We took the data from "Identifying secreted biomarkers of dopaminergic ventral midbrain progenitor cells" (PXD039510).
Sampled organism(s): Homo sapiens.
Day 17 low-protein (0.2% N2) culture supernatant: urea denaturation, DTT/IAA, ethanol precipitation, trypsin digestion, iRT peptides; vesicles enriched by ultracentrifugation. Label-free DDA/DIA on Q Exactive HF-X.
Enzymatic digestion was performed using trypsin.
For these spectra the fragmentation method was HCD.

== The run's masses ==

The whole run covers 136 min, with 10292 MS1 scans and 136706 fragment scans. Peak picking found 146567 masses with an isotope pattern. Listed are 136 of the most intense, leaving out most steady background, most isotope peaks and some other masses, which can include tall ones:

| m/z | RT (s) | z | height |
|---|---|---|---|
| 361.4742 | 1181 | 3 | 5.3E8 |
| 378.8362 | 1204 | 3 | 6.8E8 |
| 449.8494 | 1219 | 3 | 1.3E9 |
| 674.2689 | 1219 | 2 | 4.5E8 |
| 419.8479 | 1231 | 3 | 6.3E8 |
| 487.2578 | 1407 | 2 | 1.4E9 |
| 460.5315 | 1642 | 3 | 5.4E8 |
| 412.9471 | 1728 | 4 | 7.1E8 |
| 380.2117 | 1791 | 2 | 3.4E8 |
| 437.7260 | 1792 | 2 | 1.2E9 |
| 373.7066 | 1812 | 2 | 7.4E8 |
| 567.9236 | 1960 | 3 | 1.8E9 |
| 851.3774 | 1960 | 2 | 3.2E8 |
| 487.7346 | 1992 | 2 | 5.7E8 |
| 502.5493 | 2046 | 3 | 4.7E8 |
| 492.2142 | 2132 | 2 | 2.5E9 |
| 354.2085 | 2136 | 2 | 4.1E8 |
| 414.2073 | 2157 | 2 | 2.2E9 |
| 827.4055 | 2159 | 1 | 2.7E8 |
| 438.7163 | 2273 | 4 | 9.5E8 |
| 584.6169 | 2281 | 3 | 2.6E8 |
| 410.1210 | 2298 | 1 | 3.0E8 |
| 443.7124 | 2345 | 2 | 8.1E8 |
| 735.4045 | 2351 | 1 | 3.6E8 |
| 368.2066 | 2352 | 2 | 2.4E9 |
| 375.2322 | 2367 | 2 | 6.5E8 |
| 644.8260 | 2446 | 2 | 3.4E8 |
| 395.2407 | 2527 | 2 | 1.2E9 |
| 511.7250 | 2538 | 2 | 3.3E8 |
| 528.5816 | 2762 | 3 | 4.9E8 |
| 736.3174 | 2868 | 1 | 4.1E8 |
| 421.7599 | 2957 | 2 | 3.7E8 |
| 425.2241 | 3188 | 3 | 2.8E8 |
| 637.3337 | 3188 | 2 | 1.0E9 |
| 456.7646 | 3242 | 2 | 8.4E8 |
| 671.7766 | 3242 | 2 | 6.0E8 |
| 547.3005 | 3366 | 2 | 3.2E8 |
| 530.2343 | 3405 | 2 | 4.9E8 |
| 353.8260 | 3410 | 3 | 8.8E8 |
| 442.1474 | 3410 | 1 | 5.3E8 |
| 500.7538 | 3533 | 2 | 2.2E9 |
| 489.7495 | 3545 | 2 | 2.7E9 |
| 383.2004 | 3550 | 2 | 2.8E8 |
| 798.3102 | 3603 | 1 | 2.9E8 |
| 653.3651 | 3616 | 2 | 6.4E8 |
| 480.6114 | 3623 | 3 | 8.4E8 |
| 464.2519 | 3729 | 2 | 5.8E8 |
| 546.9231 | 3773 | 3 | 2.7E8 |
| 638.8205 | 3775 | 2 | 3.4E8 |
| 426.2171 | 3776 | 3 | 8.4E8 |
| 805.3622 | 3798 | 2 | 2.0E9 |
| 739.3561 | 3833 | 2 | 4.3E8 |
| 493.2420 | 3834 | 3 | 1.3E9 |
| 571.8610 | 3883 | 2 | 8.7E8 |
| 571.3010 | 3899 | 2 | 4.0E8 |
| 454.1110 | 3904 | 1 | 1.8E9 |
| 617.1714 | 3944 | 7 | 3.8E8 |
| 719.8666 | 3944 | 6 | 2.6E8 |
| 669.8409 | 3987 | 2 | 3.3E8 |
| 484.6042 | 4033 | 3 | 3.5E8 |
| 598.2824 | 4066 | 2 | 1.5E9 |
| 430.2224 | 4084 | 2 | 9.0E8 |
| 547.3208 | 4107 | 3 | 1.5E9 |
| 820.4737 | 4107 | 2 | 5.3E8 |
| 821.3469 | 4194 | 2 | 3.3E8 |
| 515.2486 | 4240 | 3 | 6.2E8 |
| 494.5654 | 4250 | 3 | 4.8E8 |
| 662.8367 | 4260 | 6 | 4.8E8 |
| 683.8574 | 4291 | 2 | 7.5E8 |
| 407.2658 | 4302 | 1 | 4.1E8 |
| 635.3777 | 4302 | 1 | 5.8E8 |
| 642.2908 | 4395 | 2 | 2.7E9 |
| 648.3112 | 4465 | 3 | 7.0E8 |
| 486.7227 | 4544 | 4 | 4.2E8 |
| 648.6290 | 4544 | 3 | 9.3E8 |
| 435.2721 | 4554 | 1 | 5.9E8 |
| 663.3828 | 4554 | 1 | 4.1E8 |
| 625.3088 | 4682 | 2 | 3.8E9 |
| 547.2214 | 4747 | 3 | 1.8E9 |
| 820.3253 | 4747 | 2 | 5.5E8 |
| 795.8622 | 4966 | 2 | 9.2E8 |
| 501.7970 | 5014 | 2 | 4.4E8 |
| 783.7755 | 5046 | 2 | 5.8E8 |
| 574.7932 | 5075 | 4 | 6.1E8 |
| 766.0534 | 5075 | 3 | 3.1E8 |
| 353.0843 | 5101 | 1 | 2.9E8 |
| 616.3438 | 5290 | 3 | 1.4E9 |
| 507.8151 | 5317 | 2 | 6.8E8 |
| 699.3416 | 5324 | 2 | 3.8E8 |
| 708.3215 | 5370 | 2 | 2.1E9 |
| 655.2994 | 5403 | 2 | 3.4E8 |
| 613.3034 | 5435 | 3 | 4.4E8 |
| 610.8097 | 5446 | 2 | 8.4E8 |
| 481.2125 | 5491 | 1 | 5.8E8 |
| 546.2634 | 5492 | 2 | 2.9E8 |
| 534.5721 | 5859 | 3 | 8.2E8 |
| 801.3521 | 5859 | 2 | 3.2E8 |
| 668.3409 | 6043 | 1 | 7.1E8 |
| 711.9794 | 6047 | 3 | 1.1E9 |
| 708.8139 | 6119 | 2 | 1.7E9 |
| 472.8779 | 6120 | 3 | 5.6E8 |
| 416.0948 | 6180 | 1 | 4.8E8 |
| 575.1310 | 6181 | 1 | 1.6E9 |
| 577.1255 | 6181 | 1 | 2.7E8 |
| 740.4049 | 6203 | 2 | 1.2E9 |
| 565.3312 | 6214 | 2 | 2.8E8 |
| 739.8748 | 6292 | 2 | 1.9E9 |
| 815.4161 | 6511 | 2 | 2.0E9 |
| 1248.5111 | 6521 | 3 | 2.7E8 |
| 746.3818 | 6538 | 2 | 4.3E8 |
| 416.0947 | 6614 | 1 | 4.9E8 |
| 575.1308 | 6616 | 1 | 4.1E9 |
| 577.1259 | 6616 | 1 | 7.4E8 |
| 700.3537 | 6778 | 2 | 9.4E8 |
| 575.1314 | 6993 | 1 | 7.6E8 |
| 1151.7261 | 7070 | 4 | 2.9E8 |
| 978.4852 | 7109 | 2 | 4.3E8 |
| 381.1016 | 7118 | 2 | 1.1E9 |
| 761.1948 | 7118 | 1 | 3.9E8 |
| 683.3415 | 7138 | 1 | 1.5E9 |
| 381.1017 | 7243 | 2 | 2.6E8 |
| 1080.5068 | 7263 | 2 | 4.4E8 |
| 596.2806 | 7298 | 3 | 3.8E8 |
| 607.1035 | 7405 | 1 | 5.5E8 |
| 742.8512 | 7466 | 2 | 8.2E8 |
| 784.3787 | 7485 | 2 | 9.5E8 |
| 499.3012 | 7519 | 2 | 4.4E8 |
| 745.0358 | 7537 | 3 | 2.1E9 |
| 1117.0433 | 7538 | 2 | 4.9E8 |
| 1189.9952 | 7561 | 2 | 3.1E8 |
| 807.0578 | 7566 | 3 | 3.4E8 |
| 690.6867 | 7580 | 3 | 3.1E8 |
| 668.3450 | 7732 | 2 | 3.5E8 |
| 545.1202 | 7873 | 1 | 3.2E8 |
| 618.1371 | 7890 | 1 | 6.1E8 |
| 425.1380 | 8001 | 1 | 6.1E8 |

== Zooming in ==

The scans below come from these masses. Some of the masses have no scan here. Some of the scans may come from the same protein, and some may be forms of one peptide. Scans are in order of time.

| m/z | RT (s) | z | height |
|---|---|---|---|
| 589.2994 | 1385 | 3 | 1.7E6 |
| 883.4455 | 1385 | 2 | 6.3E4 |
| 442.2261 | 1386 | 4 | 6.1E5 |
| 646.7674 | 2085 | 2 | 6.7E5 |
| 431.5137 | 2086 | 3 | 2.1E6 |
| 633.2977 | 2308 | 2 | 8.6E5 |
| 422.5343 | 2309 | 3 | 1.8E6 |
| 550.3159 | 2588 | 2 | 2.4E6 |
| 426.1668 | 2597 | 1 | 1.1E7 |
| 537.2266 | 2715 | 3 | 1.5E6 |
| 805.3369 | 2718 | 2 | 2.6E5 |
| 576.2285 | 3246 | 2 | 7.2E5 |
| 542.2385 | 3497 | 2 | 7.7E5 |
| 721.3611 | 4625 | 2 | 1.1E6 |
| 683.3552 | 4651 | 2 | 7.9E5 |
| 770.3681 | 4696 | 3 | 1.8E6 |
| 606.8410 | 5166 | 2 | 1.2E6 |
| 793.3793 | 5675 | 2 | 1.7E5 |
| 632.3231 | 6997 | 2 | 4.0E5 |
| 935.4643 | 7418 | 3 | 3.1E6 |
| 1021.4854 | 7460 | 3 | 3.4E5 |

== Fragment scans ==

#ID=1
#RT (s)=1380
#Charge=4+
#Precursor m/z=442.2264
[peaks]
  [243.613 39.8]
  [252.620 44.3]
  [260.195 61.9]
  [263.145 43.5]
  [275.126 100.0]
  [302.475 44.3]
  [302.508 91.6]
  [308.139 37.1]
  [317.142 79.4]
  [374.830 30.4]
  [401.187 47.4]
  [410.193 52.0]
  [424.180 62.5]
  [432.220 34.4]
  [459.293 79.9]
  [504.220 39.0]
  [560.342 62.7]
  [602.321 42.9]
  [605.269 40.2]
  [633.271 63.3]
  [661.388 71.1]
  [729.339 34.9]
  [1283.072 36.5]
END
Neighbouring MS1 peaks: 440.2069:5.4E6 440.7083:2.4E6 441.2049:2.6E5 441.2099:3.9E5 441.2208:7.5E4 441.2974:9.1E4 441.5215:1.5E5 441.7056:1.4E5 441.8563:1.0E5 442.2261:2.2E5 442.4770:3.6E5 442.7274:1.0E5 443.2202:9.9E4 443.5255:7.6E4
What it could be:
1. HHQTEVSGTQTTAQLK (99%)
Annotated peaks: 243.613 is b4-H2O²⁺, 252.620 is b4²⁺, 260.195 is y2, 275.126 is b2, 308.139 is b5-H2O²⁺, 317.142 is b5²⁺, 401.187 is b7-H2O²⁺, 410.193 is b7²⁺, 459.293 is y4, 560.342 is y5, 633.271 is b5, 661.388 is y6

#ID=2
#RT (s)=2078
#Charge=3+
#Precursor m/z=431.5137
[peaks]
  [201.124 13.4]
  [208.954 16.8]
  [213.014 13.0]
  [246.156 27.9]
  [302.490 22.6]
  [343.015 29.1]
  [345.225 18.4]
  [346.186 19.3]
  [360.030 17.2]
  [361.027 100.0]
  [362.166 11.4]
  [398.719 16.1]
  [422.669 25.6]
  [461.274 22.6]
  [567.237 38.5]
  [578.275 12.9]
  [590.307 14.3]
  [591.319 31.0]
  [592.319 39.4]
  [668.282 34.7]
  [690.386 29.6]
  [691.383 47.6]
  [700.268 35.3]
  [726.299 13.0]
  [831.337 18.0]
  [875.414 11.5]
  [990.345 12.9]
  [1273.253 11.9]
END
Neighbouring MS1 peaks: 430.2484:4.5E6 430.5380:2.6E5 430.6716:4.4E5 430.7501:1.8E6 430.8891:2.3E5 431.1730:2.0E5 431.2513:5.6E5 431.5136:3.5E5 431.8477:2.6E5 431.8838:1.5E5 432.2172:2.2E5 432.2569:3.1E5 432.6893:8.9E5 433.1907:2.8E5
What it could be:
1. DSTGTYTC[+119.0041]VAR (90%)
Annotated peaks: 246.156 is y2, 345.225 is y3, 567.237 is y4, 668.282 is y5, 726.299 is b7, 831.337 is y6

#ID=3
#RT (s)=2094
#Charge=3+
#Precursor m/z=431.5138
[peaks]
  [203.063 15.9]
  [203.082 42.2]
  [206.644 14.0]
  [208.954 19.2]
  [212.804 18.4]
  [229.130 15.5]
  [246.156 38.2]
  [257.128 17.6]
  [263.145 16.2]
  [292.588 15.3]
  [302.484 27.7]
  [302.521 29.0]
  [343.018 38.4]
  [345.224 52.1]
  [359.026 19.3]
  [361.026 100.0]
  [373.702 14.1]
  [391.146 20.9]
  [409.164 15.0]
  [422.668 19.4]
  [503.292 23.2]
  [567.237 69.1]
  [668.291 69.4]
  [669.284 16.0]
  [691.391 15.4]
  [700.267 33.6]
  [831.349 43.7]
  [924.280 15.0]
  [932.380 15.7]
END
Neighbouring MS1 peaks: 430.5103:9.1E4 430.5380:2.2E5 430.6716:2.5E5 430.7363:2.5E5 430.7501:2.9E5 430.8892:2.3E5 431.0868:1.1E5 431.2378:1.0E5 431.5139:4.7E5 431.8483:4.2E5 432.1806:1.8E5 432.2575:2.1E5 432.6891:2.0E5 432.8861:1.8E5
The same precursor as scan 2 and at about the same time. The peaks in common include scan 2's y2, y3, y4, y5 and y6.
What it could be:
1. DSTGTYTC[+119.0041]VAR (90%)
Annotated peaks: 203.063 is b2, 229.130 is y2-NH3, 246.156 is y2, 345.224 is y3, 567.237 is y4, 668.291 is y5, 831.349 is y6

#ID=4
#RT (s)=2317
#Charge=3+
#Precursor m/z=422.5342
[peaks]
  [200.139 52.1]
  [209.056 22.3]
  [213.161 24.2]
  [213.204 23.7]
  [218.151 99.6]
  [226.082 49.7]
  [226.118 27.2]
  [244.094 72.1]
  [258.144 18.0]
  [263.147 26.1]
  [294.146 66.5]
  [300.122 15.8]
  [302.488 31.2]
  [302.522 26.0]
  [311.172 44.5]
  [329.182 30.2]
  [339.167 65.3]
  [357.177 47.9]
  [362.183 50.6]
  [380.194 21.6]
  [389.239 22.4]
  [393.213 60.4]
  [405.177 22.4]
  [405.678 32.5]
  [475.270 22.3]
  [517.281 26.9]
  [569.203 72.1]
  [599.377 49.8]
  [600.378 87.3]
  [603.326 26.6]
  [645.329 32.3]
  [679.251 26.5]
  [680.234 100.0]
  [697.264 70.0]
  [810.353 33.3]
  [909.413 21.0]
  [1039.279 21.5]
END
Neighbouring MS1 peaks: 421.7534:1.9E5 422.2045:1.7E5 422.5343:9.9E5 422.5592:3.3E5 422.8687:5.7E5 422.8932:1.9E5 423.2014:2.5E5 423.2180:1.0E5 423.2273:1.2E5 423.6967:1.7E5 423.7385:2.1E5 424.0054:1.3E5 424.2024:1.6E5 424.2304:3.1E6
What it could be:
1. ENIVIQC[+119.0041]EAK (90%)
Annotated peaks: 200.139 is y2-H2O, 213.161 is int. IV, 218.151 is y2, 226.082 is b2-H2O, 244.094 is b2, 329.182 is a3, 339.167 is b3-H2O, 357.177 is b3, 405.678 is y6²⁺, 569.203 is y4, 679.251 is y5-H2O, 680.234 is y5-NH3, 697.264 is y5, 810.353 is y6, 909.413 is y7

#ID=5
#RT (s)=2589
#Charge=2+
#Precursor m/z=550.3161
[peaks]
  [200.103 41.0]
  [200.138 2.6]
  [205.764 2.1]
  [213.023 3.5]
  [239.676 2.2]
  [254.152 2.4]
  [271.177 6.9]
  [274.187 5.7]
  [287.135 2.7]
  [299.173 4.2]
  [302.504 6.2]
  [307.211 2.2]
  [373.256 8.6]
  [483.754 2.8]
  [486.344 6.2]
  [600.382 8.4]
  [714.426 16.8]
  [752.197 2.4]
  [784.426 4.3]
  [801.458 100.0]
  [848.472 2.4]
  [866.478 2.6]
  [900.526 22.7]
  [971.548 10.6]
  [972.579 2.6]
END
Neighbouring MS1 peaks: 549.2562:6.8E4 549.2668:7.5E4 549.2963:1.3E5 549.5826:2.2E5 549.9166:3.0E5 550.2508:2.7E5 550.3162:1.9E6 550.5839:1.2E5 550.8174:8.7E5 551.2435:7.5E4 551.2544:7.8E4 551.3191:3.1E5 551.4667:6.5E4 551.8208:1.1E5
What it could be:
1. GAAVSNNIVVR (99%)
Annotated peaks: 200.103 is b3, 271.177 is a4, 274.187 is y2, 299.173 is b4, 373.256 is y3, 486.344 is y4, 600.382 is y5, 714.426 is y6, 784.426 is y7-NH3, 801.458 is y7, 900.526 is y8

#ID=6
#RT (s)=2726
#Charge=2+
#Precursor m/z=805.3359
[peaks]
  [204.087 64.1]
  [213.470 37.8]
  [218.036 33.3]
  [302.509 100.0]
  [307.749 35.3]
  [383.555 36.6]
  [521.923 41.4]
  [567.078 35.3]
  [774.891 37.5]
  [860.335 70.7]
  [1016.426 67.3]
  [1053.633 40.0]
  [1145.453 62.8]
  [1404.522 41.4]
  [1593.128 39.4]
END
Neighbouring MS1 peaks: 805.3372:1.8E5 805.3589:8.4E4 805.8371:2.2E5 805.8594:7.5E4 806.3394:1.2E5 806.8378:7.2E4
What it could be:
1. AETYEGVYQC[+119.0041]TAR (35%)
Annotated peaks: 860.335 is y6, 1016.426 is y8, 1145.453 is y9

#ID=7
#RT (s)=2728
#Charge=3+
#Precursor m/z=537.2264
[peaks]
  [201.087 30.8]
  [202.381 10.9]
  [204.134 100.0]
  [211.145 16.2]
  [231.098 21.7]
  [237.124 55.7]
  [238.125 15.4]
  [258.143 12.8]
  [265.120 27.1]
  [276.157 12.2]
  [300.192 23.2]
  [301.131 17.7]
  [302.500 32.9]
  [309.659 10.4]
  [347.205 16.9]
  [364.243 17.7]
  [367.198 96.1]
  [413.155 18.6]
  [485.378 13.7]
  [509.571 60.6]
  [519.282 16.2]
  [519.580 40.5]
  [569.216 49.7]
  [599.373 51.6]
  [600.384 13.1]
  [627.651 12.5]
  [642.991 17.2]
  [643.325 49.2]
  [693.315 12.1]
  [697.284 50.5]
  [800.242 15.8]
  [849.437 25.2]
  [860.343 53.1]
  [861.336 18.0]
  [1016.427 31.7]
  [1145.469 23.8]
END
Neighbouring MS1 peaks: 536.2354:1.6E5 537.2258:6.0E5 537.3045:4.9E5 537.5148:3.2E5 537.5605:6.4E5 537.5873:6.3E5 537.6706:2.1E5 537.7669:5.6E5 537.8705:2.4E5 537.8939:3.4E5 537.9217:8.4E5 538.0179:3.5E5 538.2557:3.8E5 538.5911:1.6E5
What it could be:
1. AETYEGVYQC[+119.0041]TAR (90%)
Annotated peaks: 201.087 is b2, 347.205 is y3, 569.216 is y4, 697.284 is y5, 860.343 is y6, 1016.427 is y8, 1145.469 is y9

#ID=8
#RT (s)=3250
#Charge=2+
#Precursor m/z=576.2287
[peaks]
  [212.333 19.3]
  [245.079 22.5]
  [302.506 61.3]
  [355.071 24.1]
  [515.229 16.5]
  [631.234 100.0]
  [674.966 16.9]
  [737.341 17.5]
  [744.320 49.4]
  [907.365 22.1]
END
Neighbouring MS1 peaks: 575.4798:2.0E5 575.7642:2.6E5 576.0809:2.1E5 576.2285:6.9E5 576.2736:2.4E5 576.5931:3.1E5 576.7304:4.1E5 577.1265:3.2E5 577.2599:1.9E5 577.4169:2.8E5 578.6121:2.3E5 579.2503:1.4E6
What it could be:
1. EDYIC[+119.0041]YAR (40%)
Annotated peaks: 245.079 is b2, 631.234 is y4, 744.320 is y5, 907.365 is y6

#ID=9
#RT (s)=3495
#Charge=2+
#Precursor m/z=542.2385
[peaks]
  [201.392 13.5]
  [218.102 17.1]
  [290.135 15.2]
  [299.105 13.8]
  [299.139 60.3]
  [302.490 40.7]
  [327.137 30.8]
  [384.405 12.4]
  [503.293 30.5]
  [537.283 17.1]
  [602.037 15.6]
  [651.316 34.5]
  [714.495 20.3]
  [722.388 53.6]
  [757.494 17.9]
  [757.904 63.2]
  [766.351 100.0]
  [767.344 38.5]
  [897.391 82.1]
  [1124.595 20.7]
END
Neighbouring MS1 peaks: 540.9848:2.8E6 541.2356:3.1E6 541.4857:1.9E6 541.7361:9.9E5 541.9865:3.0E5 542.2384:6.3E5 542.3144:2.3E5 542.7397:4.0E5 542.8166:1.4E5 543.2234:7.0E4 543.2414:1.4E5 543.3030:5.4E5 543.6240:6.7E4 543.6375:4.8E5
What it could be:
1. WMDNSFQR (99%)
Annotated peaks: 290.135 is a2, 537.283 is y4, 651.316 is y5, 766.351 is y6, 897.391 is y7

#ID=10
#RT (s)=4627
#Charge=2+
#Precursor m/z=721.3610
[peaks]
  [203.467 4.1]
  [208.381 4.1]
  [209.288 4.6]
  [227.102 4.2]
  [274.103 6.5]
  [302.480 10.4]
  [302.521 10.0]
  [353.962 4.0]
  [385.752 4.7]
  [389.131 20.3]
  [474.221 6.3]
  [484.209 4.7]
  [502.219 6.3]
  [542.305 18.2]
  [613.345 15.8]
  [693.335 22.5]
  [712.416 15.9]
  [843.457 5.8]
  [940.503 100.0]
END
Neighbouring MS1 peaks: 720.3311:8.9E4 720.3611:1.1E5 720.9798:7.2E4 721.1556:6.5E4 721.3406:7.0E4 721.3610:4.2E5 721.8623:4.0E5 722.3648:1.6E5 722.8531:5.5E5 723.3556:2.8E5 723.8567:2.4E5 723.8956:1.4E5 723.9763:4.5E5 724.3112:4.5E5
What it could be:
1. SGEDLPMVAPGNVR (99%)
Annotated peaks: 274.103 is b3, 389.131 is b4, 474.221 is a5, 484.209 is b5-H2O, 502.219 is b5, 542.305 is y5, 613.345 is y6, 712.416 is y7, 843.457 is y8, 940.503 is y9

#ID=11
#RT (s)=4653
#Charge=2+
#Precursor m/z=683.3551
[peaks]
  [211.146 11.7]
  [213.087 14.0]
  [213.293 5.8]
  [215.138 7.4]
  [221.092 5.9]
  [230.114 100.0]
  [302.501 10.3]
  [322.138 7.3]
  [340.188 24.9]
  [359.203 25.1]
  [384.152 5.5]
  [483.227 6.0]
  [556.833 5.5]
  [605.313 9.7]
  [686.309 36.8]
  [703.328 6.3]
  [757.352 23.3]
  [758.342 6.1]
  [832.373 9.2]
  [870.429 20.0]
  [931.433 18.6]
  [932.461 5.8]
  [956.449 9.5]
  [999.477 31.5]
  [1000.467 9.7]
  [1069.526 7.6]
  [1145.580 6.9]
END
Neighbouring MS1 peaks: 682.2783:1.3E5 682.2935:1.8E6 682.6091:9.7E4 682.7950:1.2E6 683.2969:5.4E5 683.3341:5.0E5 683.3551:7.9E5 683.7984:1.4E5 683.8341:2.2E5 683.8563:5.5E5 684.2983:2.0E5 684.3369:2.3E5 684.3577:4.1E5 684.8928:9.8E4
What it could be:
1. GVPIEIAPDDPSR (99%)
Annotated peaks: 340.188 is int. PIE, 359.203 is y3, 605.313 is y11²⁺, 686.309 is y6, 757.352 is y7, 870.429 is y8, 999.477 is y9

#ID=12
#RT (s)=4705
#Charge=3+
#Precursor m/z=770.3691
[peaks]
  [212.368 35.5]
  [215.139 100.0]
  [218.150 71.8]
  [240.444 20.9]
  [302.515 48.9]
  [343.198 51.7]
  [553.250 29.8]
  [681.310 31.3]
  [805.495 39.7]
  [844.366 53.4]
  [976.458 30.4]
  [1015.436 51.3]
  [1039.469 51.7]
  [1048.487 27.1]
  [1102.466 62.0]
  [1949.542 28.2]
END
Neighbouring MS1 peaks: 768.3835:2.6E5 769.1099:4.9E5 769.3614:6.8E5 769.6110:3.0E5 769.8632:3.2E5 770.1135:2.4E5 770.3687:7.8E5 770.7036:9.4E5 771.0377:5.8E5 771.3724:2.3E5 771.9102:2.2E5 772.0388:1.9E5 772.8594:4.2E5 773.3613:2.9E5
What it could be:
1. TLQIIHVSEADSGNYQC[+119.0041]IAK (40%)
Annotated peaks: 215.139 is b2, 218.150 is y2, 343.198 is b3, 553.250 is y4, 681.310 is y5, 805.495 is b7, 844.366 is y6, 1015.436 is y8, 1039.469 is y18-NH3²⁺, 1102.466 is y9

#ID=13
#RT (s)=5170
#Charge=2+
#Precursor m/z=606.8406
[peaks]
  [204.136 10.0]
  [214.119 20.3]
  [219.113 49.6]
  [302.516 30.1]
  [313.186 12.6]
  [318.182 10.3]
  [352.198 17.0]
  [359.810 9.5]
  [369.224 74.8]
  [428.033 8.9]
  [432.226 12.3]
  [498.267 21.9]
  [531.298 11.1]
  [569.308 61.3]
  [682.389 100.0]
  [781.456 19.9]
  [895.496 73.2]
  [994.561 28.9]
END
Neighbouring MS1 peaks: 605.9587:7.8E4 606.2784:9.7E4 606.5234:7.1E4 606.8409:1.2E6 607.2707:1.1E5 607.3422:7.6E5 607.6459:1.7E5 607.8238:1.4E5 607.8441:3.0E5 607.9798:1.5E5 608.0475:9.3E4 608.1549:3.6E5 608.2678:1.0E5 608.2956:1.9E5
What it could be:
1. AFVNVLAEPPR (99%)
Annotated peaks: 214.119 is int. VN, 219.113 is b2, 313.186 is int. VNV, 318.182 is b3, 352.198 is y3-NH3, 369.224 is y3, 432.226 is b4, 498.267 is y4, 531.298 is b5, 569.308 is y5, 682.389 is y6, 781.456 is y7, 895.496 is y8, 994.561 is y9

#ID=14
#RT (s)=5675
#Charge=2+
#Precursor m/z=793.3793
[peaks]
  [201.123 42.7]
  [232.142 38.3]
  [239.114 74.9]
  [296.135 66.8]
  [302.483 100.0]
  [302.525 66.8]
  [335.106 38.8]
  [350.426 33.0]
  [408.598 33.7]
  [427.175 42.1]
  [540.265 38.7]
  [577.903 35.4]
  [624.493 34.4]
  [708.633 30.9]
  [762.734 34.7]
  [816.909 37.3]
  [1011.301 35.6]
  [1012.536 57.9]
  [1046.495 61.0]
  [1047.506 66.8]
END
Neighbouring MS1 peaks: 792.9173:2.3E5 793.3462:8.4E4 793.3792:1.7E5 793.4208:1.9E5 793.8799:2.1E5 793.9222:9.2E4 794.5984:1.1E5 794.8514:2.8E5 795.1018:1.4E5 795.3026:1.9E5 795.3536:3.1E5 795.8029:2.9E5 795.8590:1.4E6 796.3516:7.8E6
What it could be:
1. THGMLPGLEPFSHY (80%)
Annotated peaks: 239.114 is b2, 296.135 is b3, 427.175 is b4, 540.265 is b5, 1046.495 is y9, 1047.506 is y9 M+1

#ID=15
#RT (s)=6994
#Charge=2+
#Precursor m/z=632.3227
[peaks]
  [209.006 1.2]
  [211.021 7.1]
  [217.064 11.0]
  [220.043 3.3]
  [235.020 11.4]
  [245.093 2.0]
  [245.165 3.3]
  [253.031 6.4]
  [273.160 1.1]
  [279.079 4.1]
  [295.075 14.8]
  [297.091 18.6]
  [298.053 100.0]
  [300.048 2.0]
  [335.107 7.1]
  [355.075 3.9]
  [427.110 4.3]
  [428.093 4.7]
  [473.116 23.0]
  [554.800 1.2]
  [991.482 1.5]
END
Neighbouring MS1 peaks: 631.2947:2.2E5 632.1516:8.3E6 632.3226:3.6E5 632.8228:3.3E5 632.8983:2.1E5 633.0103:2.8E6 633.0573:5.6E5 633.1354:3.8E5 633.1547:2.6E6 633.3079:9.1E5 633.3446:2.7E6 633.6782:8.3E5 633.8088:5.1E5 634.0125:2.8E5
What it could be:
1. KGSPVLTDSM[+15.9949]GR (60%)
Annotated peaks: 245.165 is a3, 273.160 is b3, 991.482 is y9

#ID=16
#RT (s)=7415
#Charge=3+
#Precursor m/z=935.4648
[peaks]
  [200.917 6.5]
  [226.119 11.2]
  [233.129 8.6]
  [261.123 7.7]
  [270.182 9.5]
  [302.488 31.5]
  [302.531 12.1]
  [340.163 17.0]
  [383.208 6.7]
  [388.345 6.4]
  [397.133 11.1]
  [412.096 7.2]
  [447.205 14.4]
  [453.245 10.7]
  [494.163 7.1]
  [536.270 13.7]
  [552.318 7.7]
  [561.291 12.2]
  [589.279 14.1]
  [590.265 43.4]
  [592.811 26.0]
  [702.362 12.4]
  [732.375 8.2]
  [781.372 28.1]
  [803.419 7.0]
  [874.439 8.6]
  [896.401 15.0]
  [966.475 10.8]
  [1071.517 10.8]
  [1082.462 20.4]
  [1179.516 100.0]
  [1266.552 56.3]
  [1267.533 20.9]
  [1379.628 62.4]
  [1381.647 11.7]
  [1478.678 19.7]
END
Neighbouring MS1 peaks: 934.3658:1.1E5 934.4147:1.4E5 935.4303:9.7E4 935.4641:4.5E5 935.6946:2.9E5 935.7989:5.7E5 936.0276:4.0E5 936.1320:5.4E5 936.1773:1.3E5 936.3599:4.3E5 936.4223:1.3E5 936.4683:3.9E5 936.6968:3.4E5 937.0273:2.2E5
What it could be:
1. AAPYWITAPQNLVLSPGEDGTLIC[+119.0041]R (85%)
Annotated peaks: 226.119 is int. PQ, 233.129 is int. PY-CO, 261.123 is int. PY, 340.163 is int. PQN, 397.133 is y2, 447.205 is int. PYW, 453.245 is int. PQNL, 552.318 is int. PQNLV, 589.279 is b5, 590.265 is y10²⁺, 702.362 is b6, 732.375 is int. PYWITA, 781.372 is y6, 803.419 is b7, 874.439 is b8, 896.401 is y7, 1082.462 is y9, 1179.516 is y10, 1266.552 is y11, 1379.628 is y12, 1478.678 is y13

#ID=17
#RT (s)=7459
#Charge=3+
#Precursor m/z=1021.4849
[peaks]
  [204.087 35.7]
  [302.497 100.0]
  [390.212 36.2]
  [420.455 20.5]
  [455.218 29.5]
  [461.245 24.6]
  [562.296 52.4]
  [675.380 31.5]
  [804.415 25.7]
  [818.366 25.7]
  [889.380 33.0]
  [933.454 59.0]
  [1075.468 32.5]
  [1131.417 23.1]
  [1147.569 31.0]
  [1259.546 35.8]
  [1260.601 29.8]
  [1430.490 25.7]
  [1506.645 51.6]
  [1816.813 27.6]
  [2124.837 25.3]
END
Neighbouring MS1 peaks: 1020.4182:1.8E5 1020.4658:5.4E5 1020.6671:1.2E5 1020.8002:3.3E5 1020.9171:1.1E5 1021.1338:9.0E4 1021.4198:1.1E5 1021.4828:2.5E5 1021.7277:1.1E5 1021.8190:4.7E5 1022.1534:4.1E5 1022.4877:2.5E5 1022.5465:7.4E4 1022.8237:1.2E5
What it could be:
1. AIPELDAYEAEGLALDDEDVEELTASQR (90%)
Annotated peaks: 390.212 is y3, 461.245 is y4, 562.296 is y5, 675.380 is y6, 804.415 is y7, 933.454 is y8, 1147.569 is y10, 1506.645 is y13

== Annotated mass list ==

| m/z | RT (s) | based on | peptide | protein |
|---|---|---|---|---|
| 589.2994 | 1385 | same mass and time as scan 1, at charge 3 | HHQTEVSGTQTTAQLK | NRCAM |
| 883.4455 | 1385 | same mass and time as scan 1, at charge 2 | HHQTEVSGTQTTAQLK | NRCAM |
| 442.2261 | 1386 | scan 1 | HHQTEVSGTQTTAQLK | NRCAM |
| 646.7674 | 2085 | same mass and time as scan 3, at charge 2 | DSTGTYTC[+119.0041]VAR | NRCAM |
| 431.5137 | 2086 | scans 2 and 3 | DSTGTYTC[+119.0041]VAR | NRCAM |
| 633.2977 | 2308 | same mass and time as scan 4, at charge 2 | ENIVIQC[+119.0041]EAK | NRCAM |
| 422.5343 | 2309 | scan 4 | ENIVIQC[+119.0041]EAK | NRCAM |
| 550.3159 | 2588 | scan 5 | GAAVSNNIVVR | NRCAM |
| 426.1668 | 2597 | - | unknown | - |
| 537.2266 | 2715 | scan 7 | AETYEGVYQC[+119.0041]TAR | NRCAM |
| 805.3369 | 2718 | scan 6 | AETYEGVYQC[+119.0041]TAR (only a guess) | NRCAM, if the peptide is right |
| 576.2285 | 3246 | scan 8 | EDYIC[+119.0041]YAR (only a guess) | NRCAM, if the peptide is right |
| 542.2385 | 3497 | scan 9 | WMDNSFQR | NRCAM |
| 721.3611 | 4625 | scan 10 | SGEDLPMVAPGNVR | NRCAM |
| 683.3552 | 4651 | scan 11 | GVPIEIAPDDPSR | NRCAM |
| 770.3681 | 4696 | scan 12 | TLQIIHVSEADSGNYQC[+119.0041]IAK (only a guess) | NRCAM, if the peptide is right |
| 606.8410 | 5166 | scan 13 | AFVNVLAEPPR | NRCAM |
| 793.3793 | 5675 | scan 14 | THGMLPGLEPFSHY (uncertain) | NRCAM, if the peptide is right |
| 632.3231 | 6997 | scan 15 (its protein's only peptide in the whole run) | KGSPVLTDSM[+15.9949]GR (uncertain) | HMCN1, if the peptide is right (rests on one peptide) |
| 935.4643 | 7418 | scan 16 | AAPYWITAPQNLVLSPGEDGTLIC[+119.0041]R | NRCAM |
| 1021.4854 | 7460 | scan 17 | AIPELDAYEAEGLALDDEDVEELTASQR | MCM2 |

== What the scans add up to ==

- Scans 1, 2, 3, 4, 5, 7, 9, 10, 11, 13 and 16: 10 peptides of Neuronal cell adhesion molecule (NRCAM, Q92823). These scans cover residues 62-71, 114-126, 130-140, 180-187, 359-383, 398-410, 445-455, 518-528, 695-710 and 840-853 of its 1304 residues. Scans 6, 8, 12 and 14 may belong here too.